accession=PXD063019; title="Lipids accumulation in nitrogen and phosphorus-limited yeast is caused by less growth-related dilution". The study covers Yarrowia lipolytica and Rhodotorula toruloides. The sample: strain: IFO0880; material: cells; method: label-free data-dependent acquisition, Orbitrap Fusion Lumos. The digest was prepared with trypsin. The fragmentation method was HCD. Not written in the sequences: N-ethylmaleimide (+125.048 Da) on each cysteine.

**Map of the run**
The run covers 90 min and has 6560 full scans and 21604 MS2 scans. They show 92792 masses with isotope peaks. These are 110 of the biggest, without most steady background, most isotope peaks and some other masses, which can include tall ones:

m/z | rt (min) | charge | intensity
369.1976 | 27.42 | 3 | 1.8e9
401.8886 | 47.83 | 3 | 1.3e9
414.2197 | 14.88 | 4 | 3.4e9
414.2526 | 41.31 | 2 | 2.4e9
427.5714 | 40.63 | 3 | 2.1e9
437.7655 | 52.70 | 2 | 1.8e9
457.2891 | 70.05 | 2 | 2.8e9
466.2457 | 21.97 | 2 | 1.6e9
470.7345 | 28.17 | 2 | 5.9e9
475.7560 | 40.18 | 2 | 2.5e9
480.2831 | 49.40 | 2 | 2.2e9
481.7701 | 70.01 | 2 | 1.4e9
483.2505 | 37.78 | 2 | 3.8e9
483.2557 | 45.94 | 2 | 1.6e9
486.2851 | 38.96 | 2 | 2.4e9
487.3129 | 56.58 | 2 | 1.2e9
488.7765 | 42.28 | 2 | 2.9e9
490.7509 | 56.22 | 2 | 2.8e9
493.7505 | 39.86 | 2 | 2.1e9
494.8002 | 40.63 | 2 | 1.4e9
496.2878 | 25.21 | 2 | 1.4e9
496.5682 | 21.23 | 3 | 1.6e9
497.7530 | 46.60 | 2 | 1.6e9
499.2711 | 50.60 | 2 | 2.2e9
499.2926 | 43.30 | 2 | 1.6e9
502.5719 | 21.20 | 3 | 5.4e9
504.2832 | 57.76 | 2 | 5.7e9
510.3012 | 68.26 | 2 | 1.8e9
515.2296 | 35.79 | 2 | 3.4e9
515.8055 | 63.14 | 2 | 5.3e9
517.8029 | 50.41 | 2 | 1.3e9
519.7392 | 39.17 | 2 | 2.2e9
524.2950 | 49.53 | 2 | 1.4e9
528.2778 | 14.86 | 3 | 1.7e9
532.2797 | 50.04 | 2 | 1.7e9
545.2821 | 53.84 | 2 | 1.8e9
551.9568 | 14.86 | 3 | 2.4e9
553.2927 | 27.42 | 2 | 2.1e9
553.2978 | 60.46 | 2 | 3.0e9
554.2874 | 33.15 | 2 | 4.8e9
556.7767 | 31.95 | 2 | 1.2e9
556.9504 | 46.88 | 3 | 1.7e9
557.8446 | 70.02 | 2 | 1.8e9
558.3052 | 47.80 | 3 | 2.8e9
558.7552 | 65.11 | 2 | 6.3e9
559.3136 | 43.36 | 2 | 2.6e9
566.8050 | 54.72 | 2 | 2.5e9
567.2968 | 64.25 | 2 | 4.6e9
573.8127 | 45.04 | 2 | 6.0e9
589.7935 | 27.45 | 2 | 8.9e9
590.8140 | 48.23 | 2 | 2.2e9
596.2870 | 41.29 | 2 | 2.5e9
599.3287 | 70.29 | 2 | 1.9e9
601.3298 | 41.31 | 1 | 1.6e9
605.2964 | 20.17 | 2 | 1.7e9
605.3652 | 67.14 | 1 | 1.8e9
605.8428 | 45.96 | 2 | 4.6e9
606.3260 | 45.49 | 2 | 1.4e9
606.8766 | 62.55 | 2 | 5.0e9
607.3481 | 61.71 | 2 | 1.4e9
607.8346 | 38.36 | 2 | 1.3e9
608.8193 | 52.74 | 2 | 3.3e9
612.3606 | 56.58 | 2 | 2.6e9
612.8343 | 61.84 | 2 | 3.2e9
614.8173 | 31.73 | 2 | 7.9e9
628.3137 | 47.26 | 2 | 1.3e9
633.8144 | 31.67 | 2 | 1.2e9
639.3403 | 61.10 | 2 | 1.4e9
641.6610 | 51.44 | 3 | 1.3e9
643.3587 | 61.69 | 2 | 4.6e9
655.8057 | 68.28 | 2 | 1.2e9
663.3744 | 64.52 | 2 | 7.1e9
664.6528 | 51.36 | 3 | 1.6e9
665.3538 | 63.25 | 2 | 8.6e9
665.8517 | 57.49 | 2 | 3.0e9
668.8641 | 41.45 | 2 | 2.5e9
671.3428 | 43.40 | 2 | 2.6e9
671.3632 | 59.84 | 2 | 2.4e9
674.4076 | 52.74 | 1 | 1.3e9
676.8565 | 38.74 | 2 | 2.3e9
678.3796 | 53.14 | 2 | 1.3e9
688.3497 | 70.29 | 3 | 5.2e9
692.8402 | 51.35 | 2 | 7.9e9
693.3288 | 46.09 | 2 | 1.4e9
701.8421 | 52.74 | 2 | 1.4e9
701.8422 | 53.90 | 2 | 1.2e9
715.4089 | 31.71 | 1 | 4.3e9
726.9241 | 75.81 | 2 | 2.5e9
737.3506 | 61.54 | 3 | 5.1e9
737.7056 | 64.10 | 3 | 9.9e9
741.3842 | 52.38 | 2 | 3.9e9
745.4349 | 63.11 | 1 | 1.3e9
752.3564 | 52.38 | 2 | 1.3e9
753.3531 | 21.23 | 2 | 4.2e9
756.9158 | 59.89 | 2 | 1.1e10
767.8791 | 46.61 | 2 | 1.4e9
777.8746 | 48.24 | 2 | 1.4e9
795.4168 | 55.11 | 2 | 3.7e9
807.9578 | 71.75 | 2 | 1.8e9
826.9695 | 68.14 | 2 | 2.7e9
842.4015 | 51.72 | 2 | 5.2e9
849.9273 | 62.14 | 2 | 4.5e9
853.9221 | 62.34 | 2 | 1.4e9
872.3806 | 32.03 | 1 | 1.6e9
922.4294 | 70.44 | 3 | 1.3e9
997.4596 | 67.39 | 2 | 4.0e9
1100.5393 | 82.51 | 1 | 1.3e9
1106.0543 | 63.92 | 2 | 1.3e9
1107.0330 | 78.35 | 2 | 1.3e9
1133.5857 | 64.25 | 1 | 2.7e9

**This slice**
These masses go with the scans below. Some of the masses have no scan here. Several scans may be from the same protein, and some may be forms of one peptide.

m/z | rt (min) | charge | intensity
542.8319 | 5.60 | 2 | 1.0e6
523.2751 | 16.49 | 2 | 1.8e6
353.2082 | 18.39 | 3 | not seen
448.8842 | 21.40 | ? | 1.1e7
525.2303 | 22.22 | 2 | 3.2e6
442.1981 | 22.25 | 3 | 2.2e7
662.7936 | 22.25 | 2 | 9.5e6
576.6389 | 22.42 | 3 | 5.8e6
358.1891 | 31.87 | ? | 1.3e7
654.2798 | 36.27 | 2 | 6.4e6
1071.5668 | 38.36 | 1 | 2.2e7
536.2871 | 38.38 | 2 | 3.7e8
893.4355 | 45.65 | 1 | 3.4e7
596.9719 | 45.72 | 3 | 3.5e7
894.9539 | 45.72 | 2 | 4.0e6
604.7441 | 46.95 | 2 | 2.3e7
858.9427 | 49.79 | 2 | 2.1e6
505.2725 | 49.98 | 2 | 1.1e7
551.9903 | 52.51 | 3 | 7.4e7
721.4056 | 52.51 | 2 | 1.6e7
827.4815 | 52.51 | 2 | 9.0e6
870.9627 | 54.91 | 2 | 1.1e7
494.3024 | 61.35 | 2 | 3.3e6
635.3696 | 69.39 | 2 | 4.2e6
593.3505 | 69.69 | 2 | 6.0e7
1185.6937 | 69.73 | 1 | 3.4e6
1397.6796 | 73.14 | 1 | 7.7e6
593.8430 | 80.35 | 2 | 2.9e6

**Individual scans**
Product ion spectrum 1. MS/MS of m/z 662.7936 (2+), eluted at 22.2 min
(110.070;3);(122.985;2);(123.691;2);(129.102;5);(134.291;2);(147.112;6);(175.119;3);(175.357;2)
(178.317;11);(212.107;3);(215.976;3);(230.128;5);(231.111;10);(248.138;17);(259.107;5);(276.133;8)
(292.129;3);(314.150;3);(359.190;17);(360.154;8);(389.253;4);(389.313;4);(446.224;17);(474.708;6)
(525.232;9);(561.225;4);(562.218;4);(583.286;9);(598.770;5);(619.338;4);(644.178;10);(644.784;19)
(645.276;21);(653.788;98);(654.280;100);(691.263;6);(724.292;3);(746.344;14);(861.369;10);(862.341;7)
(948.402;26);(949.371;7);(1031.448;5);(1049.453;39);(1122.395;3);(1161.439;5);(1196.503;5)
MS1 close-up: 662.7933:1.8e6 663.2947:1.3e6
Fragment matches:
147.112	y(1) +K
359.190	y(3) +PD
446.224	y(4) +S
583.286	y(5) +H
746.344	y(6) +Y
861.369	y(7) +D
948.402	y(8) +S
474.708	y(8)++
1049.453	y(9) +T
525.232	y(9)++
1196.503	y(10) +F
598.770	y(10)++
276.133	b(2) +QF
129.102	y(1)-H2O
1031.448	y(9)-H2O
259.107	b(2)-NH3
360.154	b(3)-NH3
561.225	b(5)-H2O
562.218	b(5)-NH3
724.292	b(6)-H2O
862.341	b(7)-NH3
949.371	b(8)-NH3
1161.439	b(10)-NH3
248.138	a(2)
653.788	precursor-H2O++
654.280	precursor-NH3++
110.070	Imm-H
Possible sequences:
1. QFTSDYHSPDK | 99%
Source protein: BY PROTMAP: gi|814543927|emb|CEQ38821.1| SPOSA6832_00270, partial [Sporidiobolus salmonicolor] (FGENESH: predicted gene_2.646, A0A0K3CEJ4)

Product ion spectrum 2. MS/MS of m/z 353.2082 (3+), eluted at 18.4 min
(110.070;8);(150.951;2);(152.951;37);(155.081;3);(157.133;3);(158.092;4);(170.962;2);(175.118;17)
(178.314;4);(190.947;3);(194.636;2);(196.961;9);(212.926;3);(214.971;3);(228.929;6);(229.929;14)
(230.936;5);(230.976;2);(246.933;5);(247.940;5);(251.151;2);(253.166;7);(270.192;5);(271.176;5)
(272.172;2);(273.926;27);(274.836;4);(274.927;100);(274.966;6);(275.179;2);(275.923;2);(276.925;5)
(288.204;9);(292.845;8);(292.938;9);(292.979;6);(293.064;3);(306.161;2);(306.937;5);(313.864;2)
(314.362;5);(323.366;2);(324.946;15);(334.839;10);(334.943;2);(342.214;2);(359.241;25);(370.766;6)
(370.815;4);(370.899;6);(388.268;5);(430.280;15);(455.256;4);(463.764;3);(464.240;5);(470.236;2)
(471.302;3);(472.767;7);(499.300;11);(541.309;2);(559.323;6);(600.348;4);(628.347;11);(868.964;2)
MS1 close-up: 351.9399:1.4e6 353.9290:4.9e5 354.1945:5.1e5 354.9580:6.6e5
Fragment matches:
175.118	y(1) +R
288.204	y(2) +I
359.241	y(3) +A
430.280	y(4) +A
559.323	y(5) +E
472.767	y(8)++ +RTQ
270.192	b(2) +IR
499.300	b(4) +TQ
628.347	b(5) +E
158.092	y(1)-NH3
271.176	y(2)-NH3
342.214	y(3)-NH3
541.309	y(5)-H2O
463.764	y(8)-H2O++
253.166	b(2)-NH3
306.161	b(5)-NH3++
471.302	a(4)
600.348	a(5)
Possible sequences:
1. IRTQEAAIR | 99%
Source protein: BY PROTMAP: gi|814543927|emb|CEQ38821.1| SPOSA6832_00270, partial [Sporidiobolus salmonicolor] (FGENESH: predicted gene_2.646, A0A0K3CEJ4)

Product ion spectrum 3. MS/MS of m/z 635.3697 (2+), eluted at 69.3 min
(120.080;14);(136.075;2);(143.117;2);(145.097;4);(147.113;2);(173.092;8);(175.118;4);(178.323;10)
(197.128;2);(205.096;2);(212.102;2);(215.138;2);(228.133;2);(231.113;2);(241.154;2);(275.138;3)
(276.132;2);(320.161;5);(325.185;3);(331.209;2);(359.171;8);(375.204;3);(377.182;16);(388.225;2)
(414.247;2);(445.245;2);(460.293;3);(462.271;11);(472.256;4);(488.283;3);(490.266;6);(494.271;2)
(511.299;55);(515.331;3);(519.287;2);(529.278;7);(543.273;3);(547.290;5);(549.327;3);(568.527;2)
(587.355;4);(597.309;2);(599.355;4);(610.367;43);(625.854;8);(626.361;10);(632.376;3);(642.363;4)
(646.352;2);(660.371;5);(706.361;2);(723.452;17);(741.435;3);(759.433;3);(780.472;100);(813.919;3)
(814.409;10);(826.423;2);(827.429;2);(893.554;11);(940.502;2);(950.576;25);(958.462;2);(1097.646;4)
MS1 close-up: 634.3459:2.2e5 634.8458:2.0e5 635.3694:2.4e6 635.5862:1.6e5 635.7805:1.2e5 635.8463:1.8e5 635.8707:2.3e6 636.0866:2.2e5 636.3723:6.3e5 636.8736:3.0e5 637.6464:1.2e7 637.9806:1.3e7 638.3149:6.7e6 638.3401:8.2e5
Fragment matches:
175.118	y(1) +R
414.247	y(4) +PAA
511.299	y(5) +P
610.367	y(6) +V
723.452	y(7) +I
780.472	y(8) +G
893.554	y(9) +I
950.576	y(10) +G
1097.646	y(11) +F
549.327	y(11)++
173.092	b(2) +TA
320.161	b(3) +F
377.182	b(4) +G
490.266	b(5) +I
547.290	b(6) +G
660.371	b(7) +I
759.433	b(8) +V
494.271	y(5)-NH3
359.171	b(4)-H2O
472.256	b(5)-H2O
529.278	b(6)-H2O
642.363	b(7)-H2O
741.435	b(8)-H2O
145.097	a(2)
462.271	a(5)
632.376	a(7)
626.361	precursor-H2O++
197.128	int. VP
205.096	int. FG
228.133	int. GIG
276.132	int. AFG
375.204	int. FGIG
120.080	Imm-F
Possible sequences:
1. TAFGIGIVPPAAR | 99%
Source protein: FGENESH: predicted gene_2.690 protein (FGENESH: predicted gene_2.690, A0A0K3CAT9)

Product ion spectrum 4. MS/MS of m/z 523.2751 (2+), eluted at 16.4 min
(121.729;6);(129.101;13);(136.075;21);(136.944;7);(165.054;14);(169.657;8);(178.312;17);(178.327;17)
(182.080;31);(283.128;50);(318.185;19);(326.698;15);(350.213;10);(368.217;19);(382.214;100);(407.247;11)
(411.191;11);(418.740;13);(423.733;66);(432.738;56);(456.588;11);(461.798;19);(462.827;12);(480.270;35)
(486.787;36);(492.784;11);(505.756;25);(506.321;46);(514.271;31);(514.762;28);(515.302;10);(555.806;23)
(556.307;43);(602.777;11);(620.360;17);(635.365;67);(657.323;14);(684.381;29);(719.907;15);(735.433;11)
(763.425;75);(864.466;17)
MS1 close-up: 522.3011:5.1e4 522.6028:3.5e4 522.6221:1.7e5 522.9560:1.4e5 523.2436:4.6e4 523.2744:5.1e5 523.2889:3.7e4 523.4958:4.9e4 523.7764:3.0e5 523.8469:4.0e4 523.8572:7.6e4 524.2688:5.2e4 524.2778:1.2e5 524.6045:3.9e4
Fragment matches:
182.080	y(1) +Y
283.128	y(2) +T
411.191	y(3) +Q
407.247	b(3) +IRH
506.321	b(4) +V
635.365	b(5) +E
318.185	b(5)++
763.425	b(6) +Q
382.214	b(6)++
864.466	b(7) +T
432.738	b(7)++
423.733	b(7)-H2O++
514.271	precursor-H2O++
514.762	precursor-NH3++
136.075	Imm-Y
Possible sequences:
1. IRHVEQTY | 98%
Source protein: Signal recognition particle subunit SRP68 (FGENESH: predicted gene_6.246, A0A0K3CEU5)

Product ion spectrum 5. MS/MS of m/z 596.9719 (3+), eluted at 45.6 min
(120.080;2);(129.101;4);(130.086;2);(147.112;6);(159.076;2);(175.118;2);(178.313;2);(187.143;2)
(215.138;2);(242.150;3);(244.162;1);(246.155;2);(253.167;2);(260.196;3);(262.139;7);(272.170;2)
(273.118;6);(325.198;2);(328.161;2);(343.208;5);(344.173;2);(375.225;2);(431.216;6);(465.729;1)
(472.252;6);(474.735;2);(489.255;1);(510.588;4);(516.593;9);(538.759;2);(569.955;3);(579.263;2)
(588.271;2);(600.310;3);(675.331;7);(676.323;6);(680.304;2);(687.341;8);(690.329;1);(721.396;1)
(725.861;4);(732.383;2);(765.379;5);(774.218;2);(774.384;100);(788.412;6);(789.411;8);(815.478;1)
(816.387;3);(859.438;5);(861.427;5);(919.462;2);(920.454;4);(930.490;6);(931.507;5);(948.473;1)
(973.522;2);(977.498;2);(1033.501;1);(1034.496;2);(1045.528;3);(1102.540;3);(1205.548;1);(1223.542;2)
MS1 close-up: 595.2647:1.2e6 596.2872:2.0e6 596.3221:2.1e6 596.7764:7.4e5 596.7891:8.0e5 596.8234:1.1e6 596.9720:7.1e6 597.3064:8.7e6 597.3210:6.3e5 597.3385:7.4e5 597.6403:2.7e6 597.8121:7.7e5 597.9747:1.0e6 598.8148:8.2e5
Fragment matches:
175.118	y(1) +R
272.170	y(2) +P
343.208	y(3) +A
472.252	y(4) +E
600.310	y(5) +Q
687.341	y(6) +S
344.173	y(6)++
816.387	y(7) +E
690.329	y(11)++
725.861	y(12)++ +A
774.384	y(13)++ +P
516.593	y(13)+++
859.438	y(15)++ +GL
242.150	b(3) +AGL
973.522	b(9)
325.198	y(3)-H2O
1205.548	y(10)-H2O
765.379	y(13)-H2O++
732.383	int. PARPYF
120.080	Imm-F
Possible sequences:
1. AGLPARPYFESQEAPR | 99%
Source protein: Probable RNA-binding protein 18 (FGENESH: predicted gene_10.147, A0A0K3CIG8)

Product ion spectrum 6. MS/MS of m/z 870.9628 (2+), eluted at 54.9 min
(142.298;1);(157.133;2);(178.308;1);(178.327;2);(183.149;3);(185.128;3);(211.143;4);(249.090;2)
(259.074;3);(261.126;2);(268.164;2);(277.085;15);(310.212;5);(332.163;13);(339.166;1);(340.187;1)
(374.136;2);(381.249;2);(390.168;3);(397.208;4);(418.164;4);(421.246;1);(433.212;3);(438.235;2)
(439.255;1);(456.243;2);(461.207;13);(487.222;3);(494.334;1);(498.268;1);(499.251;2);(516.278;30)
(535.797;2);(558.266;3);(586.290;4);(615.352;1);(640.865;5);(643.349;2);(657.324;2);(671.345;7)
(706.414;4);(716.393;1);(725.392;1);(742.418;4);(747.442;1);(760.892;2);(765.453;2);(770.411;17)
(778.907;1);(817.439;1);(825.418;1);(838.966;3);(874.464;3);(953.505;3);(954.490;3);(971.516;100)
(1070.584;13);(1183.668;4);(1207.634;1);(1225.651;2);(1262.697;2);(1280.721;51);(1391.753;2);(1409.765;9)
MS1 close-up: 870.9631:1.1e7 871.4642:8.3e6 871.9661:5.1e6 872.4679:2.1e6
Fragment matches:
516.278	y(5)
615.352	y(6) +V
716.393	y(7) +T
817.439	y(8) +T
874.464	y(9) +G
971.516	y(10) +P
1070.584	y(11) +V
535.797	y(11)++
1183.668	y(12) +I
1280.721	y(13) +P
640.865	y(13)++
1409.765	y(14) +E
778.907	y(15)++ +M[+15.9949]
185.128	b(2) +AL
332.163	b(3) +M[+15.9949]
461.207	b(4) +E
671.345	b(6) +PI
770.411	b(7) +V
1225.651	b(12)
498.268	y(5)-H2O
499.251	y(5)-NH3
953.505	y(10)-H2O
954.490	y(10)-NH3
1391.753	y(14)-H2O
268.164	b(3)-CH4SO
397.208	b(4)-CH4SO
706.414	b(7)-CH4SO
1207.634	b(12)-H2O
157.133	a(2)
433.212	a(4)
643.349	a(6)
742.418	a(7)
838.966	precursor-CH4SO++
183.149	int. PI-CO
211.143	int. PI
249.090	int. M[+15.9949]E-CO
259.074	int. M[+15.9949]E-H2O
261.126	int. LM[+15.9949]
277.085	int. M[+15.9949]E
310.212	int. PIV
340.187	int. EPI
374.136	int. M[+15.9949]EP
390.168	int. LM[+15.9949]E
439.255	int. EPIV
456.243	int. PGTTV
487.222	int. LM[+15.9949]EP
Possible sequences:
1. ALM[+15.9949]EPIVPGTTVPNGTK | 99%
Source protein: BY PROTMAP: gi|814543927|emb|CEQ38821.1| SPOSA6832_00270, partial [Sporidiobolus salmonicolor] (FGENESH: predicted gene_2.646, A0A0K3CEJ4)

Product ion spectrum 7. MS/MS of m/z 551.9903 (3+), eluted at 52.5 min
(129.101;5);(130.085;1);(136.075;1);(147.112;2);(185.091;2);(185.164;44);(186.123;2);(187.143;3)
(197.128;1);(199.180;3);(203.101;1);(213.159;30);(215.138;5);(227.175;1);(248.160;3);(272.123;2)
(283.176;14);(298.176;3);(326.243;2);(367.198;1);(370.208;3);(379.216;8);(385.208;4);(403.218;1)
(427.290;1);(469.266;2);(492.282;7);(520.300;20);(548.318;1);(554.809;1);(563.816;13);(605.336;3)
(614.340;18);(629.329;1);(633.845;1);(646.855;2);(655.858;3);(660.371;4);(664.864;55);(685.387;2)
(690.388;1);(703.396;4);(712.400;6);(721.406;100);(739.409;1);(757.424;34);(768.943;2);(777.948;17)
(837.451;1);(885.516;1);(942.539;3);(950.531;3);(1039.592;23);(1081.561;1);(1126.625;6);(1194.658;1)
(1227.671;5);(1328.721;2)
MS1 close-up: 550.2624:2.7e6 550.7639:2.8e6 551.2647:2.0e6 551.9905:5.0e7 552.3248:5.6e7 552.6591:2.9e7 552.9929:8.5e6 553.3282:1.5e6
Fragment matches:
147.112	y(1) +K
248.160	y(2) +T
492.282	y(4) +PF
660.371	y(6) +PA
757.424	y(7) +P
379.216	y(7)++
885.516	y(8) +K
942.539	y(9) +G
1039.592	y(10) +P
520.300	y(10)++
1126.625	y(11) +S
563.816	y(11)++
1227.671	y(12) +T
614.340	y(12)++
1328.721	y(13) +T
664.864	y(13)++
721.406	y(14)++ +I
777.948	y(15)++ +L
213.159	b(2) +VL
326.243	b(3) +I
427.290	b(4) +T
129.101	y(1)-H2O
130.085	y(1)-NH3
739.409	y(7)-H2O
370.208	y(7)-H2O++
554.809	y(11)-H2O++
605.336	y(12)-H2O++
655.858	y(13)-H2O++
712.400	y(14)-H2O++
768.943	y(15)-H2O++
185.164	a(2)
185.091	int. SP
186.123	int. GK
187.143	int. IT-CO
197.128	int. IT-H2O
199.180	int. LI-CO
203.101	int. TT
215.138	int. IT
227.175	int. LI
283.176	int. PGK
403.218	int. ITTS
548.318	int. PGKPPA
Possible sequences:
1. VLITTSPGKPPAPFTK | 99%
Source protein: Anticodon-binding protein (AAT19DRAFT_12507, A0A2T0AGE8)

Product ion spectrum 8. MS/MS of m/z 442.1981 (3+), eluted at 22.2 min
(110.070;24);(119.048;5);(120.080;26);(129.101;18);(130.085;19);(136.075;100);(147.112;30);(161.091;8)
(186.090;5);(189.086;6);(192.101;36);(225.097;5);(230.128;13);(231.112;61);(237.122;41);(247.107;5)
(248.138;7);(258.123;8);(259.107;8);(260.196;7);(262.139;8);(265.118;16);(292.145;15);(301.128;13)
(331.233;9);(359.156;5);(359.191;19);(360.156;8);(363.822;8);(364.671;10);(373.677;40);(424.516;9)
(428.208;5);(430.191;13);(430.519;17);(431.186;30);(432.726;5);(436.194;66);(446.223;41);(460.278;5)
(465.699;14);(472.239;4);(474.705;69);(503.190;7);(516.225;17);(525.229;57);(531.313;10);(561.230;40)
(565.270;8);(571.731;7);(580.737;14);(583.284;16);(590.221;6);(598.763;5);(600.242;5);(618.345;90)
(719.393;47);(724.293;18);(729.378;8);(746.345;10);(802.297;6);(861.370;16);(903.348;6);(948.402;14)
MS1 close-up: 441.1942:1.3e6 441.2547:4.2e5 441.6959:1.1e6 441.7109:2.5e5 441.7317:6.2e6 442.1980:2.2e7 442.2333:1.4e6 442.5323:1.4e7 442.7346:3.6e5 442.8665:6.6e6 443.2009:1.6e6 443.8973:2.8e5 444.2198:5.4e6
The same neutral mass as scan 1, at another charge and at about the same time. The peaks in common include scan 1's y(4), y(5), y(6), y(7), y(8), y(8)++, y(9)++ and y(10)++.
Fragment matches:
147.112	y(1) +K
262.139	y(2) +D
359.191	y(3) +P
446.223	y(4) +S
583.284	y(5) +H
292.145	y(5)++
746.345	y(6) +Y
373.677	y(6)++
861.370	y(7) +D
431.186	y(7)++
948.402	y(8) +S
474.705	y(8)++
525.229	y(9)++ +T
598.763	y(10)++ +F
129.101	y(1)-H2O
130.085	y(1)-NH3
428.208	y(4)-H2O
565.270	y(5)-H2O
364.671	y(6)-H2O++
465.699	y(8)-H2O++
516.225	y(9)-H2O++
258.123	b(2)-H2O
259.107	b(2)-NH3
360.156	b(3)-NH3
561.230	b(5)-H2O
724.293	b(6)-H2O
580.737	b(10)-H2O++
248.138	a(2)
436.194	precursor-H2O+++
161.091	int. TS-CO
189.086	int. TS
225.097	int. HS
301.128	int. YH
503.190	int. SDYH
110.070	Imm-H
120.080	Imm-F
136.075	Imm-Y
Possible sequences:
1. QFTSDYHSPDK | 99%
Source protein: BY PROTMAP: gi|814543927|emb|CEQ38821.1| SPOSA6832_00270, partial [Sporidiobolus salmonicolor] (FGENESH: predicted gene_2.646, A0A0K3CEJ4)
Likely interfering peptide: YTSAEALK [z=2] - y(2) 260.196, b(2) 265.118, y(3) 331.233, y(4) 460.278, y(5) 531.313, y(6) 618.345, y(7) 719.393

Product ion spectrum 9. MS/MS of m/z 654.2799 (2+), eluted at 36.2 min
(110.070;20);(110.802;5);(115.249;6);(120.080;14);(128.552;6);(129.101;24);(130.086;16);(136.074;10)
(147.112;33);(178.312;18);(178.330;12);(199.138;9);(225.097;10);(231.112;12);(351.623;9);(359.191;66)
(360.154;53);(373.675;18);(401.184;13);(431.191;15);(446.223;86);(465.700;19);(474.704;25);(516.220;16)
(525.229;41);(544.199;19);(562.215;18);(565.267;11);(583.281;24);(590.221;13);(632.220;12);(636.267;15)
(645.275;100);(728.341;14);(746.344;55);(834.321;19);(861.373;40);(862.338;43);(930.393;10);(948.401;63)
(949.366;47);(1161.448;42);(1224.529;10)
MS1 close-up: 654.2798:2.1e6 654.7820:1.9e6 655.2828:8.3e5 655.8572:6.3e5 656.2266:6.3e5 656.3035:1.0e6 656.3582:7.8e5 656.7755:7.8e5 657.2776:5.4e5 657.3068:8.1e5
Relative to scan 8, this peptide measures about 17.03 Da lighter. Shared peaks include that scan's y(5), y(6), y(6)++, y(7), y(7)++, y(8), y(8)++ and y(9)++.
Fragment matches:
147.112	y(1) +K
359.191	y(3) +PD
446.223	y(4) +S
583.281	y(5) +H
746.344	y(6) +Y
373.675	y(6)++
861.373	y(7) +D
431.191	y(7)++
948.401	y(8) +S
474.704	y(8)++
525.229	y(9)++ +T
360.154	b(3) +[-17.0265]-QFT
562.215	b(5) +SD
862.338	b(7) +YH
949.366	b(8) +S
1161.448	b(10) +PD
129.101	y(1)-H2O
130.086	y(1)-NH3
565.267	y(5)-H2O
930.393	y(8)-H2O
465.700	y(8)-H2O++
516.220	y(9)-H2O++
544.199	b(5)-H2O
231.112	a(2)
645.275	precursor-H2O++
225.097	int. HS
110.070	Imm-H
120.080	Imm-F
136.074	Imm-Y
Possible sequences:
1. [-17.0265]-QFTSDYHSPDK | 99%
Source protein: BY PROTMAP: gi|814543927|emb|CEQ38821.1| SPOSA6832_00270, partial [Sporidiobolus salmonicolor] (FGENESH: predicted gene_2.646, A0A0K3CEJ4)

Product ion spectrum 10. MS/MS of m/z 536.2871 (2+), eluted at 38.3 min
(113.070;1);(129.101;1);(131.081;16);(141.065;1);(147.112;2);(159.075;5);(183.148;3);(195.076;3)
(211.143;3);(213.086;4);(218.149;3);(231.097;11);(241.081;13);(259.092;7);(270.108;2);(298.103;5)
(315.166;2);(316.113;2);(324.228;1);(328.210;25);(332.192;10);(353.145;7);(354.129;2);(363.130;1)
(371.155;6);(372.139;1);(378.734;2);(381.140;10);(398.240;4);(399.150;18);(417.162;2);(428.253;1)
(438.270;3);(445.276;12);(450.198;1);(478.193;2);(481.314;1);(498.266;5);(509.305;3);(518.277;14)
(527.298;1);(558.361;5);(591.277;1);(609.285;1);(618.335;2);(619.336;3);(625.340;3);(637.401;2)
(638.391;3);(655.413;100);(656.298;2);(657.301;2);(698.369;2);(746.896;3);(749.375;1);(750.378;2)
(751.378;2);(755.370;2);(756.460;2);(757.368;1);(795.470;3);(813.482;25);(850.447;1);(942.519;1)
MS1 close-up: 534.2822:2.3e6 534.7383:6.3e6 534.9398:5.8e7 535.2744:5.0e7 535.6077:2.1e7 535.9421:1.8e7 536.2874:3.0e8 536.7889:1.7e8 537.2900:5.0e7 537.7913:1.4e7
Fragment matches:
147.112	y(1) +K
218.149	y(2) +A
332.192	y(3) +N
445.276	y(4) +L
558.361	y(5) +L
655.413	y(6) +P
328.210	y(6)++
756.460	y(7) +T
378.734	y(7)++
813.482	y(8) +G
942.519	y(9) +E
259.092	b(2) +EE
316.113	b(3) +G
417.162	b(4) +T
129.101	y(1)-H2O
315.166	y(3)-NH3
428.253	y(4)-NH3
638.391	y(6)-NH3
795.470	y(8)-H2O
398.240	y(8)-H2O++
241.081	b(2)-H2O
298.103	b(3)-H2O
399.150	b(4)-H2O
609.285	b(6)-H2O
231.097	a(2)
131.081	int. GT-CO
141.065	int. GT-H2O
159.075	int. GT
183.148	int. PL-CO
211.143	int. PL
324.228	int. PLL
438.270	int. PLLN
509.305	int. PLLNA
Possible sequences:
1. EEGTPLLNAK | 99%
Source protein: BY PROTMAP: gi|814543927|emb|CEQ38821.1| SPOSA6832_00270, partial [Sporidiobolus salmonicolor] (FGENESH: predicted gene_2.646, A0A0K3CEJ4)

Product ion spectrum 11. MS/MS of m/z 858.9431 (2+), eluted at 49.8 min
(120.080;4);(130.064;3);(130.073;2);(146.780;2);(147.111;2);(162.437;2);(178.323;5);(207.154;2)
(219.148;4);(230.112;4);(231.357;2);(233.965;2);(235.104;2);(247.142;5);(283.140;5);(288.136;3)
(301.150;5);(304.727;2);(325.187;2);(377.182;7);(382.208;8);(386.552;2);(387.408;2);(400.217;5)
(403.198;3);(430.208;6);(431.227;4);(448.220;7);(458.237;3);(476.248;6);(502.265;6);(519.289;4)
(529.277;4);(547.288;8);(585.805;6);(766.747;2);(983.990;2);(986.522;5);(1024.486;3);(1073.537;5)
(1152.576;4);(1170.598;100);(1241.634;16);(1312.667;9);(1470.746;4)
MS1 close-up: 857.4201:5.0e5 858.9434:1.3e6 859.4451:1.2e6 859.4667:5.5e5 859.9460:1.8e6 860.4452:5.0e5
Fragment matches:
147.111	y(1) +K
986.522	y(10)
1073.537	y(11) +S
1170.598	y(12) +P
585.805	y(12)++
1241.634	y(13) +A
1312.667	y(14) +A
1470.746	y(16) +SA
247.142	b(2) +VF
476.248	b(5) +SAA
547.288	b(6) +A
1152.576	y(12)-H2O
458.237	b(5)-H2O
529.277	b(6)-H2O
219.148	a(2)
519.289	a(6)
230.112	int. SAA
301.150	int. SAAA
377.182	int. FSAA
120.080	Imm-F
Possible sequences:
1. VFSAAAPSGAPATVEVDK | 90%
Source protein: allantoinase (RHTO0S_13e05204g, A0A061BJB2)

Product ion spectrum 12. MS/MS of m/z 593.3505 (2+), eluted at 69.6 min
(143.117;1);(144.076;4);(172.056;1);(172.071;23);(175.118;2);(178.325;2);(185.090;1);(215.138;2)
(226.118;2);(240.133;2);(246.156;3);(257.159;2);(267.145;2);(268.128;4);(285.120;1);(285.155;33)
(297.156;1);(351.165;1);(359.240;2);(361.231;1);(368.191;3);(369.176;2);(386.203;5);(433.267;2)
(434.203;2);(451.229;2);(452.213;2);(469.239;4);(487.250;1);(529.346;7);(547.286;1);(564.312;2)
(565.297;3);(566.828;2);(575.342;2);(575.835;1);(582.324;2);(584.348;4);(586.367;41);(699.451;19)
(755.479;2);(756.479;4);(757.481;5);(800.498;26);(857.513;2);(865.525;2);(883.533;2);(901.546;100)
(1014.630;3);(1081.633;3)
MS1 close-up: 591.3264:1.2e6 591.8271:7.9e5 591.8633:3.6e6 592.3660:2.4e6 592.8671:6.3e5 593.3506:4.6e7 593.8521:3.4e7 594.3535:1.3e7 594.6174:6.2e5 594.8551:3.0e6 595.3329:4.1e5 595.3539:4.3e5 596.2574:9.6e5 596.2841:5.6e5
Fragment matches:
175.118	y(1) +R
246.156	y(2) +A
359.240	y(3) +I
529.346	y(5) +GL
586.367	y(6) +G
699.451	y(7) +L
800.498	y(8) +T
901.546	y(9) +T
1014.630	y(10) +I
172.071	b(2) +NG
285.155	b(3) +I
386.203	b(4) +T
487.250	b(5) +T
883.533	y(9)-H2O
267.145	b(3)-H2O
268.128	b(3)-NH3
368.191	b(4)-H2O
369.176	b(4)-NH3
469.239	b(5)-H2O
582.324	b(6)-H2O
144.076	a(2)
257.159	a(3)
584.348	precursor-H2O++
215.138	int. IT
Possible sequences:
1. NGITTLGGLIAR | 99%
Source protein: homocitrate synthase (AAT19DRAFT_14856, A0A2T0A909)

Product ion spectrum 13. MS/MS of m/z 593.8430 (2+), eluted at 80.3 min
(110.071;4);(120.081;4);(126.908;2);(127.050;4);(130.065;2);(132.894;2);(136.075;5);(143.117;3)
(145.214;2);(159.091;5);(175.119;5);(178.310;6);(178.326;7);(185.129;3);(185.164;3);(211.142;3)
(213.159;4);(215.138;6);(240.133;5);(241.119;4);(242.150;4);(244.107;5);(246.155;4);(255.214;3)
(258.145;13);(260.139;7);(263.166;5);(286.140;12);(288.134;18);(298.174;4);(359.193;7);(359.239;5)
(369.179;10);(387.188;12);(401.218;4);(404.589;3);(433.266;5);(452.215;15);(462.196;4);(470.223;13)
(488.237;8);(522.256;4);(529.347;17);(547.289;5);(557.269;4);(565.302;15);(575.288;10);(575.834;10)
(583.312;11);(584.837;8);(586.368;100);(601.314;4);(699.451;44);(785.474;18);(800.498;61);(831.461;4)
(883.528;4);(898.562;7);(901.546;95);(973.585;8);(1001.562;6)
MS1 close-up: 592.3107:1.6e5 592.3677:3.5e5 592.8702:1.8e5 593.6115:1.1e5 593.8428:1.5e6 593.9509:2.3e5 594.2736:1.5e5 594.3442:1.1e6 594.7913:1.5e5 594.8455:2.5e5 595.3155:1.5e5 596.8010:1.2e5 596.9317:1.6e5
Compared with scan 12, this peptide measures about 0.98 Da heavier. Shared peaks include that scan's y(1), y(2), y(3), y(5), y(6), y(7), y(8) and y(9). Moved by the same mass: scan 12's b(3) to 286.140, b(4) to 387.188, b(5) to 488.237.
Fragment matches:
175.119	y(1) +R
246.155	y(2) +A
359.239	y(3) +I
529.347	y(5) +GL
586.368	y(6) +G
699.451	y(7) +L
800.498	y(8) +T
901.546	y(9) +T
286.140	b(3) +N[+0.9840]GI
387.188	b(4) +T
488.237	b(5) +T
601.314	b(6) +L
883.528	y(9)-H2O
369.179	b(4)-H2O
470.223	b(5)-H2O
583.312	b(6)-H2O
258.145	a(3)
359.193	a(4)
584.837	precursor-H2O++
185.129	int. IA
215.138	int. IT
Possible sequences:
1. N[+0.9840]GITTLGGLIAR | 99%
Source protein: homocitrate synthase (AAT19DRAFT_14856, A0A2T0A909)

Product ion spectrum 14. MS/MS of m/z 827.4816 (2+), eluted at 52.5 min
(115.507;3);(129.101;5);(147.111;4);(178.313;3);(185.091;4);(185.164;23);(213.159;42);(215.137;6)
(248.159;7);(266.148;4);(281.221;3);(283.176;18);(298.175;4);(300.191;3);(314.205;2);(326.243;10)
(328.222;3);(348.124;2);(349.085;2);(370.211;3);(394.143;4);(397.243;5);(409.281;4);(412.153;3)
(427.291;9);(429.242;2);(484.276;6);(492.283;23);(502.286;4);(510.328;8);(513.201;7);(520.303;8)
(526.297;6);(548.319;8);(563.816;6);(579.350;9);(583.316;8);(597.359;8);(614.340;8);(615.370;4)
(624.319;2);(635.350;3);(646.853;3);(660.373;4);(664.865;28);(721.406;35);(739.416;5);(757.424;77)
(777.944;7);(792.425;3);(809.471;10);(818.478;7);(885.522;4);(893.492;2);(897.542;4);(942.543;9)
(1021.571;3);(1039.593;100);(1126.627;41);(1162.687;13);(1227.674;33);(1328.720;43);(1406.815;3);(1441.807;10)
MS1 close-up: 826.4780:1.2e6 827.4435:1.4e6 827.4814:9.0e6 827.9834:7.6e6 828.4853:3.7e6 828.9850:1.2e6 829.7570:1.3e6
Same neutral mass as scan 7, in a different charge state and at about the same time. Recurring here: that scan's y(11), y(11)++, y(12), y(12)++, y(13), y(13)++, y(14)++ and y(15)++.
Fragment matches:
147.111	y(1) +K
248.159	y(2) +T
492.283	y(4) +PF
660.373	y(6) +PA
757.424	y(7) +P
885.522	y(8) +K
942.543	y(9) +G
1039.593	y(10) +P
520.303	y(10)++
1126.627	y(11) +S
563.816	y(11)++
1227.674	y(12) +T
614.340	y(12)++
1328.720	y(13) +T
664.865	y(13)++
1441.807	y(14) +I
721.406	y(14)++
777.944	y(15)++ +L
213.159	b(2) +VL
326.243	b(3) +I
427.291	b(4) +T
615.370	b(6) +TS
897.542	b(9) +PGK
1162.687	b(12) +PPA
1406.815	b(14) +PF
129.101	y(1)-H2O
739.416	y(7)-H2O
1021.571	y(10)-H2O
409.281	b(4)-H2O
510.328	b(5)-H2O
597.359	b(6)-H2O
185.164	a(2)
818.478	precursor-H2O++
185.091	int. SP
215.137	int. IT
266.148	int. PPA
283.176	int. PGK
328.222	int. LIT
370.211	int. SPGK
548.319	int. PGKPPA
Possible sequences:
1. VLITTSPGKPPAPFTK | 99%
Source protein: Anticodon-binding protein (AAT19DRAFT_12507, A0A2T0AGE8)

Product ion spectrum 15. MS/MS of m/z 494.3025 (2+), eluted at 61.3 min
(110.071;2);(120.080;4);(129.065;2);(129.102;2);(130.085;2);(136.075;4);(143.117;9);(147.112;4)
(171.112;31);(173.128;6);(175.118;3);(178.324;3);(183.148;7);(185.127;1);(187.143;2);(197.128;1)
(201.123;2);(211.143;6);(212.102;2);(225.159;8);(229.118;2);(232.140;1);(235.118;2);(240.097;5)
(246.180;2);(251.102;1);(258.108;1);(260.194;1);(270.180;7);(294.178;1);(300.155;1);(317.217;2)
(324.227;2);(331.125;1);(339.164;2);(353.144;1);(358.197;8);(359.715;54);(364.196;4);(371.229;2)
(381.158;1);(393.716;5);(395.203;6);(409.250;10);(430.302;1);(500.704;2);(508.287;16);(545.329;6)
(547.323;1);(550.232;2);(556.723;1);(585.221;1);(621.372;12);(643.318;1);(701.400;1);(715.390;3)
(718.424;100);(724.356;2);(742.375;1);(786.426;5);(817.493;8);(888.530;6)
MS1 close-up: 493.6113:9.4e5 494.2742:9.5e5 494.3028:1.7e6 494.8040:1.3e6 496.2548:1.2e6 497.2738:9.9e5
Fragment matches:
175.118	y(1) +R
232.140	y(2) +G
395.203	y(3) +Y
508.287	y(4) +I
621.372	y(5) +L
718.424	y(6) +P
359.715	y(6)++
817.493	y(7) +V
409.250	y(7)++
888.530	y(8) +A
171.112	b(2) +VA
270.180	b(3) +V
701.400	y(6)-NH3
143.117	a(2)
183.148	int. PL-CO
197.128	int. VP
211.143	int. PL
324.227	int. PLI
136.075	Imm-Y
Possible sequences:
1. VAVPLIYGR | 99%
Source protein: BY PROTMAP: gi|814543927|emb|CEQ38821.1| SPOSA6832_00270, partial [Sporidiobolus salmonicolor] (FGENESH: predicted gene_2.646, A0A0K3CEJ4)

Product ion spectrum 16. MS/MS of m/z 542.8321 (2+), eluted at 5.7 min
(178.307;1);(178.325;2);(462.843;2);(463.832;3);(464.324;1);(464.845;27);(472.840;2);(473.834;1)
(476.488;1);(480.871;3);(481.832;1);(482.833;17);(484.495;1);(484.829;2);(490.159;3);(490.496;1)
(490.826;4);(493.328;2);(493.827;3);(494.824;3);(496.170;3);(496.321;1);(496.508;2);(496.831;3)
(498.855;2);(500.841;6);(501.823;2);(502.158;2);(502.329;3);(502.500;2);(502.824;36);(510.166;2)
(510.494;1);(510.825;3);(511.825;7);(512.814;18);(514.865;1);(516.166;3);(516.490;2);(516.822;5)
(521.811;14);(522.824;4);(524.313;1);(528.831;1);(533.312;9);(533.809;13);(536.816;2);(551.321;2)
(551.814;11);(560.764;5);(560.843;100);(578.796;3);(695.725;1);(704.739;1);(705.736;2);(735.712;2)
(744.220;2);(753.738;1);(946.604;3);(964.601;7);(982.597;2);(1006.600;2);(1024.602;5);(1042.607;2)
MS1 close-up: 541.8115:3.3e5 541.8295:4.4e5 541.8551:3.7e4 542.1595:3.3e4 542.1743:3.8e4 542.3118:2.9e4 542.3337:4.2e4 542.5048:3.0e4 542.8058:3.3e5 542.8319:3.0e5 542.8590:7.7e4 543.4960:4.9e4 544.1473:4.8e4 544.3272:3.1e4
Fragment matches: nothing assigned
Possible sequences: none found

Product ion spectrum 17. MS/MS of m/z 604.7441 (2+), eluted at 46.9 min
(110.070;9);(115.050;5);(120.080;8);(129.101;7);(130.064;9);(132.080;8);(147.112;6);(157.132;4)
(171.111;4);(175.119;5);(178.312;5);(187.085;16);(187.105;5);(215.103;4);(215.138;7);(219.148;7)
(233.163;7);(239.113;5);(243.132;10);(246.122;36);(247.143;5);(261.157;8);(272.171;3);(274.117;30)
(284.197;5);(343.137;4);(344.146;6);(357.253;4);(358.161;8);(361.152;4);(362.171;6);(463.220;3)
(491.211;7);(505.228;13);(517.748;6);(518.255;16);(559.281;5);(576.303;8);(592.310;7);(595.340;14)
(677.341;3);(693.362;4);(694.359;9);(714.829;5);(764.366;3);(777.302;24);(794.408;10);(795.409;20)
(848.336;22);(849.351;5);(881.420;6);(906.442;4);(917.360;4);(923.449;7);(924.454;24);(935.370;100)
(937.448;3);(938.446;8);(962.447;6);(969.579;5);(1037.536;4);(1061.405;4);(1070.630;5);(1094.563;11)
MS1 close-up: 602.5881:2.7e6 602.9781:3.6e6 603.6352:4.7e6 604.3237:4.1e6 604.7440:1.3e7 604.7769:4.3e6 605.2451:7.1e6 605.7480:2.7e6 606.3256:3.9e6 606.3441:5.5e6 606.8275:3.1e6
Fragment matches:
175.119	y(1) +R
777.302	y(6)
848.336	y(7) +A
935.370	y(8) +S
274.117	b(2) +SW
361.152	b(3) +S
917.360	y(8)-H2O
343.137	b(3)-H2O
246.122	a(2)
Possible sequences:
1. SWSAGDACMR | 90%
Source protein: BY PROTMAP: gi|814543927|emb|CEQ38821.1| SPOSA6832_00270, partial [Sporidiobolus salmonicolor] (FGENESH: predicted gene_2.646, A0A0K3CEJ4)

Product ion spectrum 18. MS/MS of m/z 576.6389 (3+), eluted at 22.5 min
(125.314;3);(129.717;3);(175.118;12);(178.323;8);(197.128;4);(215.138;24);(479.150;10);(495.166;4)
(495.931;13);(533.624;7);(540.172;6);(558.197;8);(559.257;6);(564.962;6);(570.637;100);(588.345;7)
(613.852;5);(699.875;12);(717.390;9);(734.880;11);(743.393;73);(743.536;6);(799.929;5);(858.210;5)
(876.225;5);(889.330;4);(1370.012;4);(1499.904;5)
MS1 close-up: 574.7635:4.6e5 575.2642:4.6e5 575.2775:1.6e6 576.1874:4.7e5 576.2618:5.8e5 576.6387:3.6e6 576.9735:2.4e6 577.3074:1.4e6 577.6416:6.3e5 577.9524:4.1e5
Fragment matches:
175.118	y(1) +R
588.345	y(6)
717.390	y(7) +E
613.852	y(11)++
699.875	y(13)++ +GD
743.393	y(14)++ +S
495.931	y(14)+++
799.929	y(15)++ +L
533.624	y(15)+++
734.880	y(14)-NH3++
215.138	a(2)
570.637	precursor-H2O+++
Possible sequences:
1. ELSGDRKPQEGGSIVR | 90%
Source protein: chitinase (FGENESH: predicted gene_3.292, A0A0K3CBQ9)

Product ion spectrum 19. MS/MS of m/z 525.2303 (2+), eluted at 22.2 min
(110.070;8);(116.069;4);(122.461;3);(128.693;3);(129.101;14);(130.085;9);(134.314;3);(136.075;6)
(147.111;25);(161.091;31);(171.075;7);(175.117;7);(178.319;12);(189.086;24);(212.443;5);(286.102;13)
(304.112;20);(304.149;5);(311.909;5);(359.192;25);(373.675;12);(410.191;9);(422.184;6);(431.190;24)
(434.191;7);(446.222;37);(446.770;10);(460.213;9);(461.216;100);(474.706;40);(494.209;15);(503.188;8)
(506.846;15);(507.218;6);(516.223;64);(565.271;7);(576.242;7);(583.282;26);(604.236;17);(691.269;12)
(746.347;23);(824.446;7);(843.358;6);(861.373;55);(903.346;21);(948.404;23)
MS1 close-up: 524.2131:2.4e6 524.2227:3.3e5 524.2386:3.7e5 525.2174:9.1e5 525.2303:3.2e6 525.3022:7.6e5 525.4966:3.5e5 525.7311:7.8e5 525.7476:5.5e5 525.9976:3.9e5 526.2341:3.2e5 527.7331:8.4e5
Relative to scan 8, the neutral mass is about 275.13 Da lighter. Shared peaks include scan 8's y(4), y(5), y(6), y(6)++, y(7), y(7)++, y(8) and y(8)++.
Fragment matches:
147.111	y(1) +K
359.192	y(3) +PD
446.222	y(4) +S
583.282	y(5) +H
746.347	y(6) +Y
373.675	y(6)++
861.373	y(7) +D
431.190	y(7)++
948.404	y(8) +S
474.706	y(8)++
189.086	b(2) +TS
304.112	b(3) +D
604.236	b(5) +YH
691.269	b(6) +S
903.346	b(8) +PD
129.101	y(1)-H2O
130.085	y(1)-NH3
565.271	y(5)-H2O
843.358	y(7)-H2O
422.184	y(7)-H2O++
171.075	b(2)-H2O
286.102	b(3)-H2O
161.091	a(2)
576.242	a(5)
516.223	precursor-H2O++
503.188	int. SDYH
110.070	Imm-H
136.075	Imm-Y
Possible sequences:
1. TSDYHSPDK | 99%
Source protein: BY PROTMAP: gi|814543927|emb|CEQ38821.1| SPOSA6832_00270, partial [Sporidiobolus salmonicolor] (FGENESH: predicted gene_2.646, A0A0K3CEJ4)

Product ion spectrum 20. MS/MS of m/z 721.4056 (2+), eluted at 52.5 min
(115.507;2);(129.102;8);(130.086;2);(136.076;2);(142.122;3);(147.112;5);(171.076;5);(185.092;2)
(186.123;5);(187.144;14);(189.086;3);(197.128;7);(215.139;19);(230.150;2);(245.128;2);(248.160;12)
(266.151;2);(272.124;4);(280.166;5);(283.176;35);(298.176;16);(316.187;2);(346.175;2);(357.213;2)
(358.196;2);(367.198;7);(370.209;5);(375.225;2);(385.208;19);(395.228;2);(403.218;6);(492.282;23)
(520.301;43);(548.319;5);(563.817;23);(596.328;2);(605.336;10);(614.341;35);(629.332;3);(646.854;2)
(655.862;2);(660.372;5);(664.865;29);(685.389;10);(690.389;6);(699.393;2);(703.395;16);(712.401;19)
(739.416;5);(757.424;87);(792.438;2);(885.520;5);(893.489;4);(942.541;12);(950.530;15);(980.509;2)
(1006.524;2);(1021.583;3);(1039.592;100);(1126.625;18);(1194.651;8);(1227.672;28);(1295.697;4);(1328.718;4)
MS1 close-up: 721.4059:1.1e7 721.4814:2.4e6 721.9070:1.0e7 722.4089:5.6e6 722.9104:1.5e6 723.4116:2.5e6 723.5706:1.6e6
Compared with scan 14, the neutral mass is about 212.15 Da lighter. The two peak together, so the shorter may have broken off the longer in the ion source. Shared peaks include that scan's y(10), y(10)++, y(11), y(11)++, y(12), y(12)++, y(13) and y(13)++. Moved by the same mass: that scan's b(4) to 215.139 (b(2) here), b(6) to 403.218 (b(4) here), b(9) to 685.389 (b(7) here), b(12) to 950.530 (b(10) here), b(14) to 1194.651 (b(12) here).
Fragment matches:
147.112	y(1) +K
248.160	y(2) +T
395.228	y(3) +F
492.282	y(4) +P
660.372	y(6) +PA
757.424	y(7) +P
885.520	y(8) +K
942.541	y(9) +G
1039.592	y(10) +P
520.301	y(10)++
1126.625	y(11) +S
563.817	y(11)++
1227.672	y(12) +T
614.341	y(12)++
1328.718	y(13) +T
664.865	y(13)++
215.139	b(2) +IT
316.187	b(3) +T
403.218	b(4) +S
685.389	b(7) +PGK
950.530	b(10) +PPA
1194.651	b(12) +PF
1295.697	b(13) +T
129.102	y(1)-H2O
130.086	y(1)-NH3
230.150	y(2)-H2O
739.416	y(7)-H2O
370.209	y(7)-H2O++
1021.583	y(10)-H2O
605.336	y(12)-H2O++
655.862	y(13)-H2O++
197.128	b(2)-H2O
298.176	b(3)-H2O
385.208	b(4)-H2O
187.144	a(2)
375.225	a(4)
712.401	precursor-H2O++
171.076	int. TS-H2O
185.092	int. SP
186.123	int. GK
189.086	int. TS
245.128	int. PF
266.151	int. PPA
283.176	int. PGK
346.175	int. PFT
548.319	int. PGKPPA
Possible sequences:
1. ITTSPGKPPAPFTK | 99%
Source protein: Anticodon-binding protein (AAT19DRAFT_12507, A0A2T0AGE8)

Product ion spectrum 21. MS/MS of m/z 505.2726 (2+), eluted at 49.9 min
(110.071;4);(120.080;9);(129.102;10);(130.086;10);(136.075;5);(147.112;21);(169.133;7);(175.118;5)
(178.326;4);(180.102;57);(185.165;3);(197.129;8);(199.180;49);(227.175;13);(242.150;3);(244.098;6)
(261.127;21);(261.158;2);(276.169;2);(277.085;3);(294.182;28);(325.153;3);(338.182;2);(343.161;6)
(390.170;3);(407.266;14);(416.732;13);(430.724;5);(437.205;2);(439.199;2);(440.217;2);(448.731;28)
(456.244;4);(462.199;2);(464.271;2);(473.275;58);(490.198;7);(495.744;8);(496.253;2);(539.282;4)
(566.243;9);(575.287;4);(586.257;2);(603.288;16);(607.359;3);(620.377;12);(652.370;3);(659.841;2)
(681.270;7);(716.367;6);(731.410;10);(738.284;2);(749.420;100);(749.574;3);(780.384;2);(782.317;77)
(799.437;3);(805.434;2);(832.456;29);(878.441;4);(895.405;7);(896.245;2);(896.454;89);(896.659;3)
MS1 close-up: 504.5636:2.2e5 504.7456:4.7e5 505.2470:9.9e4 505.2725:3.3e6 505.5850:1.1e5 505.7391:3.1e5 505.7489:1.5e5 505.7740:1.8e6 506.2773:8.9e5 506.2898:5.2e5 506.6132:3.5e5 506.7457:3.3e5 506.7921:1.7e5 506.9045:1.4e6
Fragment matches:
147.112	y(1) +K
294.182	y(2) +F
407.266	y(3) +L
620.377	y(5) +NV
749.420	y(6) +E
896.454	y(7) +M[+15.9949]
448.731	y(7)++
261.127	b(2) +IM[+15.9949]
390.170	b(3) +E
716.367	b(6) +NVL
129.102	y(1)-H2O
130.086	y(1)-NH3
276.169	y(2)-H2O
731.410	y(6)-H2O
832.456	y(7)-CH4SO
878.441	y(7)-H2O
416.732	y(7)-CH4SO++
440.217	y(7)-NH3++
197.129	b(2)-CH4SO
539.282	b(5)-CH4SO
586.257	b(5)-NH3
652.370	b(6)-CH4SO
799.437	b(7)-CH4SO
473.275	precursor-CH4SO++
261.158	int. LF
277.085	int. M[+15.9949]E
325.153	int. ENV-H2O
343.161	int. ENV
456.244	int. ENVL
490.198	int. M[+15.9949]ENV
120.080	Imm-F
Possible sequences:
1. IM[+15.9949]ENVLFK | 99%
Source protein: BY PROTMAP: gi|814543927|emb|CEQ38821.1| SPOSA6832_00270, partial [Sporidiobolus salmonicolor] (FGENESH: predicted gene_2.646, A0A0K3CEJ4)

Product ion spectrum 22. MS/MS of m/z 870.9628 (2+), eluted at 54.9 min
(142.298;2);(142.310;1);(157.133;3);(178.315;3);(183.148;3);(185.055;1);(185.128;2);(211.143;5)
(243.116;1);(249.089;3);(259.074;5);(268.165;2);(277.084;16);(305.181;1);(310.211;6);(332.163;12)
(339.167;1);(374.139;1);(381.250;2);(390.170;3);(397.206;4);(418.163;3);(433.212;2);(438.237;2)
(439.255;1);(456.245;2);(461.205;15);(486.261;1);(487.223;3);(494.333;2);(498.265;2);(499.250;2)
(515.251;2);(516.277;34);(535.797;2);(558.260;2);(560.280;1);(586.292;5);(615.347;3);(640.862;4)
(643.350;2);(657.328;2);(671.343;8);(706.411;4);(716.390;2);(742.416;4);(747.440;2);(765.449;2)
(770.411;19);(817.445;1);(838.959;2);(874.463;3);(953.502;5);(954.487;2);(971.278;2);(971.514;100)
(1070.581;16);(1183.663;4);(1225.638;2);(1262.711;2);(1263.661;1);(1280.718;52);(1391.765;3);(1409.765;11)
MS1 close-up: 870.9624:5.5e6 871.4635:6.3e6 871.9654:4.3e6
Same precursor as scan 6 and at about the same time. Shared peaks include that scan's y(9), y(10), y(11), y(11)++, y(12), y(13), y(13)++ and y(14).
Fragment matches:
305.181	y(3) +GTK
516.277	y(5) +PN
615.347	y(6) +V
716.390	y(7) +T
817.445	y(8) +T
874.463	y(9) +G
971.514	y(10) +P
486.261	y(10)++
1070.581	y(11) +V
535.797	y(11)++
1183.663	y(12) +I
1280.718	y(13) +P
640.862	y(13)++
1409.765	y(14) +E
185.128	b(2) +AL
332.163	b(3) +M[+15.9949]
461.205	b(4) +E
558.260	b(5) +P
671.343	b(6) +I
770.411	b(7) +V
1225.638	b(12)
498.265	y(5)-H2O
499.250	y(5)-NH3
953.502	y(10)-H2O
954.487	y(10)-NH3
1262.711	y(13)-H2O
1391.765	y(14)-H2O
268.165	b(3)-CH4SO
397.206	b(4)-CH4SO
706.411	b(7)-CH4SO
157.133	a(2)
433.212	a(4)
643.350	a(6)
742.416	a(7)
838.959	precursor-CH4SO++
183.148	int. PI-CO
211.143	int. PI
249.089	int. M[+15.9949]E-CO
259.074	int. M[+15.9949]E-H2O
277.084	int. M[+15.9949]E
310.211	int. PIV
374.139	int. M[+15.9949]EP
390.170	int. LM[+15.9949]E
439.255	int. EPIV
456.245	int. PGTTV
487.223	int. LM[+15.9949]EP
Possible sequences:
1. ALM[+15.9949]EPIVPGTTVPNGTK | 99%
Source protein: BY PROTMAP: gi|814543927|emb|CEQ38821.1| SPOSA6832_00270, partial [Sporidiobolus salmonicolor] (FGENESH: predicted gene_2.646, A0A0K3CEJ4)

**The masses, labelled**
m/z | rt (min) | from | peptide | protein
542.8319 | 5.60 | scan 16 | unlabelled | -
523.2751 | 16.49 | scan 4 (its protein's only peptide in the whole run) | IRHVEQTY | Signal recognition particle subunit SRP68 (A0A0K3CEU5) (rests on one peptide)
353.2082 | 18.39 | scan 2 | IRTQEAAIR | BY PROTMAP: gi|814543927|emb|CEQ38821.1| SPOSA6832_00270, partial [Sporidiobolus salmonicolor] (A0A0K3CEJ4)
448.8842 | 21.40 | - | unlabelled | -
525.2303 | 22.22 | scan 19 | TSDYHSPDK | BY PROTMAP: gi|814543927|emb|CEQ38821.1| SPOSA6832_00270, partial [Sporidiobolus salmonicolor] (A0A0K3CEJ4)
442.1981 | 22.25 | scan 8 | QFTSDYHSPDK | BY PROTMAP: gi|814543927|emb|CEQ38821.1| SPOSA6832_00270, partial [Sporidiobolus salmonicolor] (A0A0K3CEJ4)
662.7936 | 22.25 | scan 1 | QFTSDYHSPDK | BY PROTMAP: gi|814543927|emb|CEQ38821.1| SPOSA6832_00270, partial [Sporidiobolus salmonicolor] (A0A0K3CEJ4)
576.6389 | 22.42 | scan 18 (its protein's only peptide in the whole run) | ELSGDRKPQEGGSIVR | chitinase (A0A0K3CBQ9) (rests on one peptide)
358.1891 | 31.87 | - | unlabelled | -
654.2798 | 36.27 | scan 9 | [-17.0265]-QFTSDYHSPDK | BY PROTMAP: gi|814543927|emb|CEQ38821.1| SPOSA6832_00270, partial [Sporidiobolus salmonicolor] (A0A0K3CEJ4)
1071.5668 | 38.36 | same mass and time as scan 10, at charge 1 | EEGTPLLNAK | BY PROTMAP: gi|814543927|emb|CEQ38821.1| SPOSA6832_00270, partial [Sporidiobolus salmonicolor] (A0A0K3CEJ4)
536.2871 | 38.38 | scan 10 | EEGTPLLNAK | BY PROTMAP: gi|814543927|emb|CEQ38821.1| SPOSA6832_00270, partial [Sporidiobolus salmonicolor] (A0A0K3CEJ4)
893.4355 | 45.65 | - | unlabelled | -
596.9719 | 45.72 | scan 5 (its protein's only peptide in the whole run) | AGLPARPYFESQEAPR | Probable RNA-binding protein 18 (A0A0K3CIG8) (rests on one peptide)
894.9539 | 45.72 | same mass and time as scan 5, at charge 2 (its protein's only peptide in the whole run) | AGLPARPYFESQEAPR | Probable RNA-binding protein 18 (A0A0K3CIG8) (rests on one peptide)
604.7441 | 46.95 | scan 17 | SWSAGDACMR | BY PROTMAP: gi|814543927|emb|CEQ38821.1| SPOSA6832_00270, partial [Sporidiobolus salmonicolor] (A0A0K3CEJ4)
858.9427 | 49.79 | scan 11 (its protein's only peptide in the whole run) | VFSAAAPSGAPATVEVDK | allantoinase (A0A061BJB2) (rests on one peptide)
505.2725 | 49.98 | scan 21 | IM[+15.9949]ENVLFK | BY PROTMAP: gi|814543927|emb|CEQ38821.1| SPOSA6832_00270, partial [Sporidiobolus salmonicolor] (A0A0K3CEJ4)
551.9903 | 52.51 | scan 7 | VLITTSPGKPPAPFTK | Anticodon-binding protein (A0A2T0AGE8)
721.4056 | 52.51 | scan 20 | ITTSPGKPPAPFTK | Anticodon-binding protein (A0A2T0AGE8)
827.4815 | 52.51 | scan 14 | VLITTSPGKPPAPFTK | Anticodon-binding protein (A0A2T0AGE8)
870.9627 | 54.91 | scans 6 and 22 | ALM[+15.9949]EPIVPGTTVPNGTK | BY PROTMAP: gi|814543927|emb|CEQ38821.1| SPOSA6832_00270, partial [Sporidiobolus salmonicolor] (A0A0K3CEJ4)
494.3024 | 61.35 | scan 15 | VAVPLIYGR | BY PROTMAP: gi|814543927|emb|CEQ38821.1| SPOSA6832_00270, partial [Sporidiobolus salmonicolor] (A0A0K3CEJ4)
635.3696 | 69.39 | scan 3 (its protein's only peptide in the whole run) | TAFGIGIVPPAAR | FGENESH: predicted gene_2.690 protein (A0A0K3CAT9) (rests on one peptide)
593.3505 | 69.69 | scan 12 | NGITTLGGLIAR | homocitrate synthase (A0A2T0A909)
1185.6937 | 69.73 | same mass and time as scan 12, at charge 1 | NGITTLGGLIAR | homocitrate synthase (A0A2T0A909)
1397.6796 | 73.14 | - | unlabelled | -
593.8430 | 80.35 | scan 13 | N[+0.9840]GITTLGGLIAR | homocitrate synthase (A0A2T0A909)

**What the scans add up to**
- Scans 1, 2, 6, 8, 9, 10, 15, 17, 19, 21 and 22: 8 peptides of BY PROTMAP: gi|814543927|emb|CEQ38821.1| SPOSA6832_00270, partial [Sporidiobolus salmonicolor] (FGENESH: predicted gene_2.646, A0A0K3CEJ4). These scans cover residues 67-83, 215-224, 270-277, 315-323, 345-353, 383-393 and 426-435 of its 477 residues.
- Scans 7, 14 and 20: 2 peptides of Anticodon-binding protein (AAT19DRAFT_12507, A0A2T0AGE8). These scans cover residues 140-155 of its 553 residues.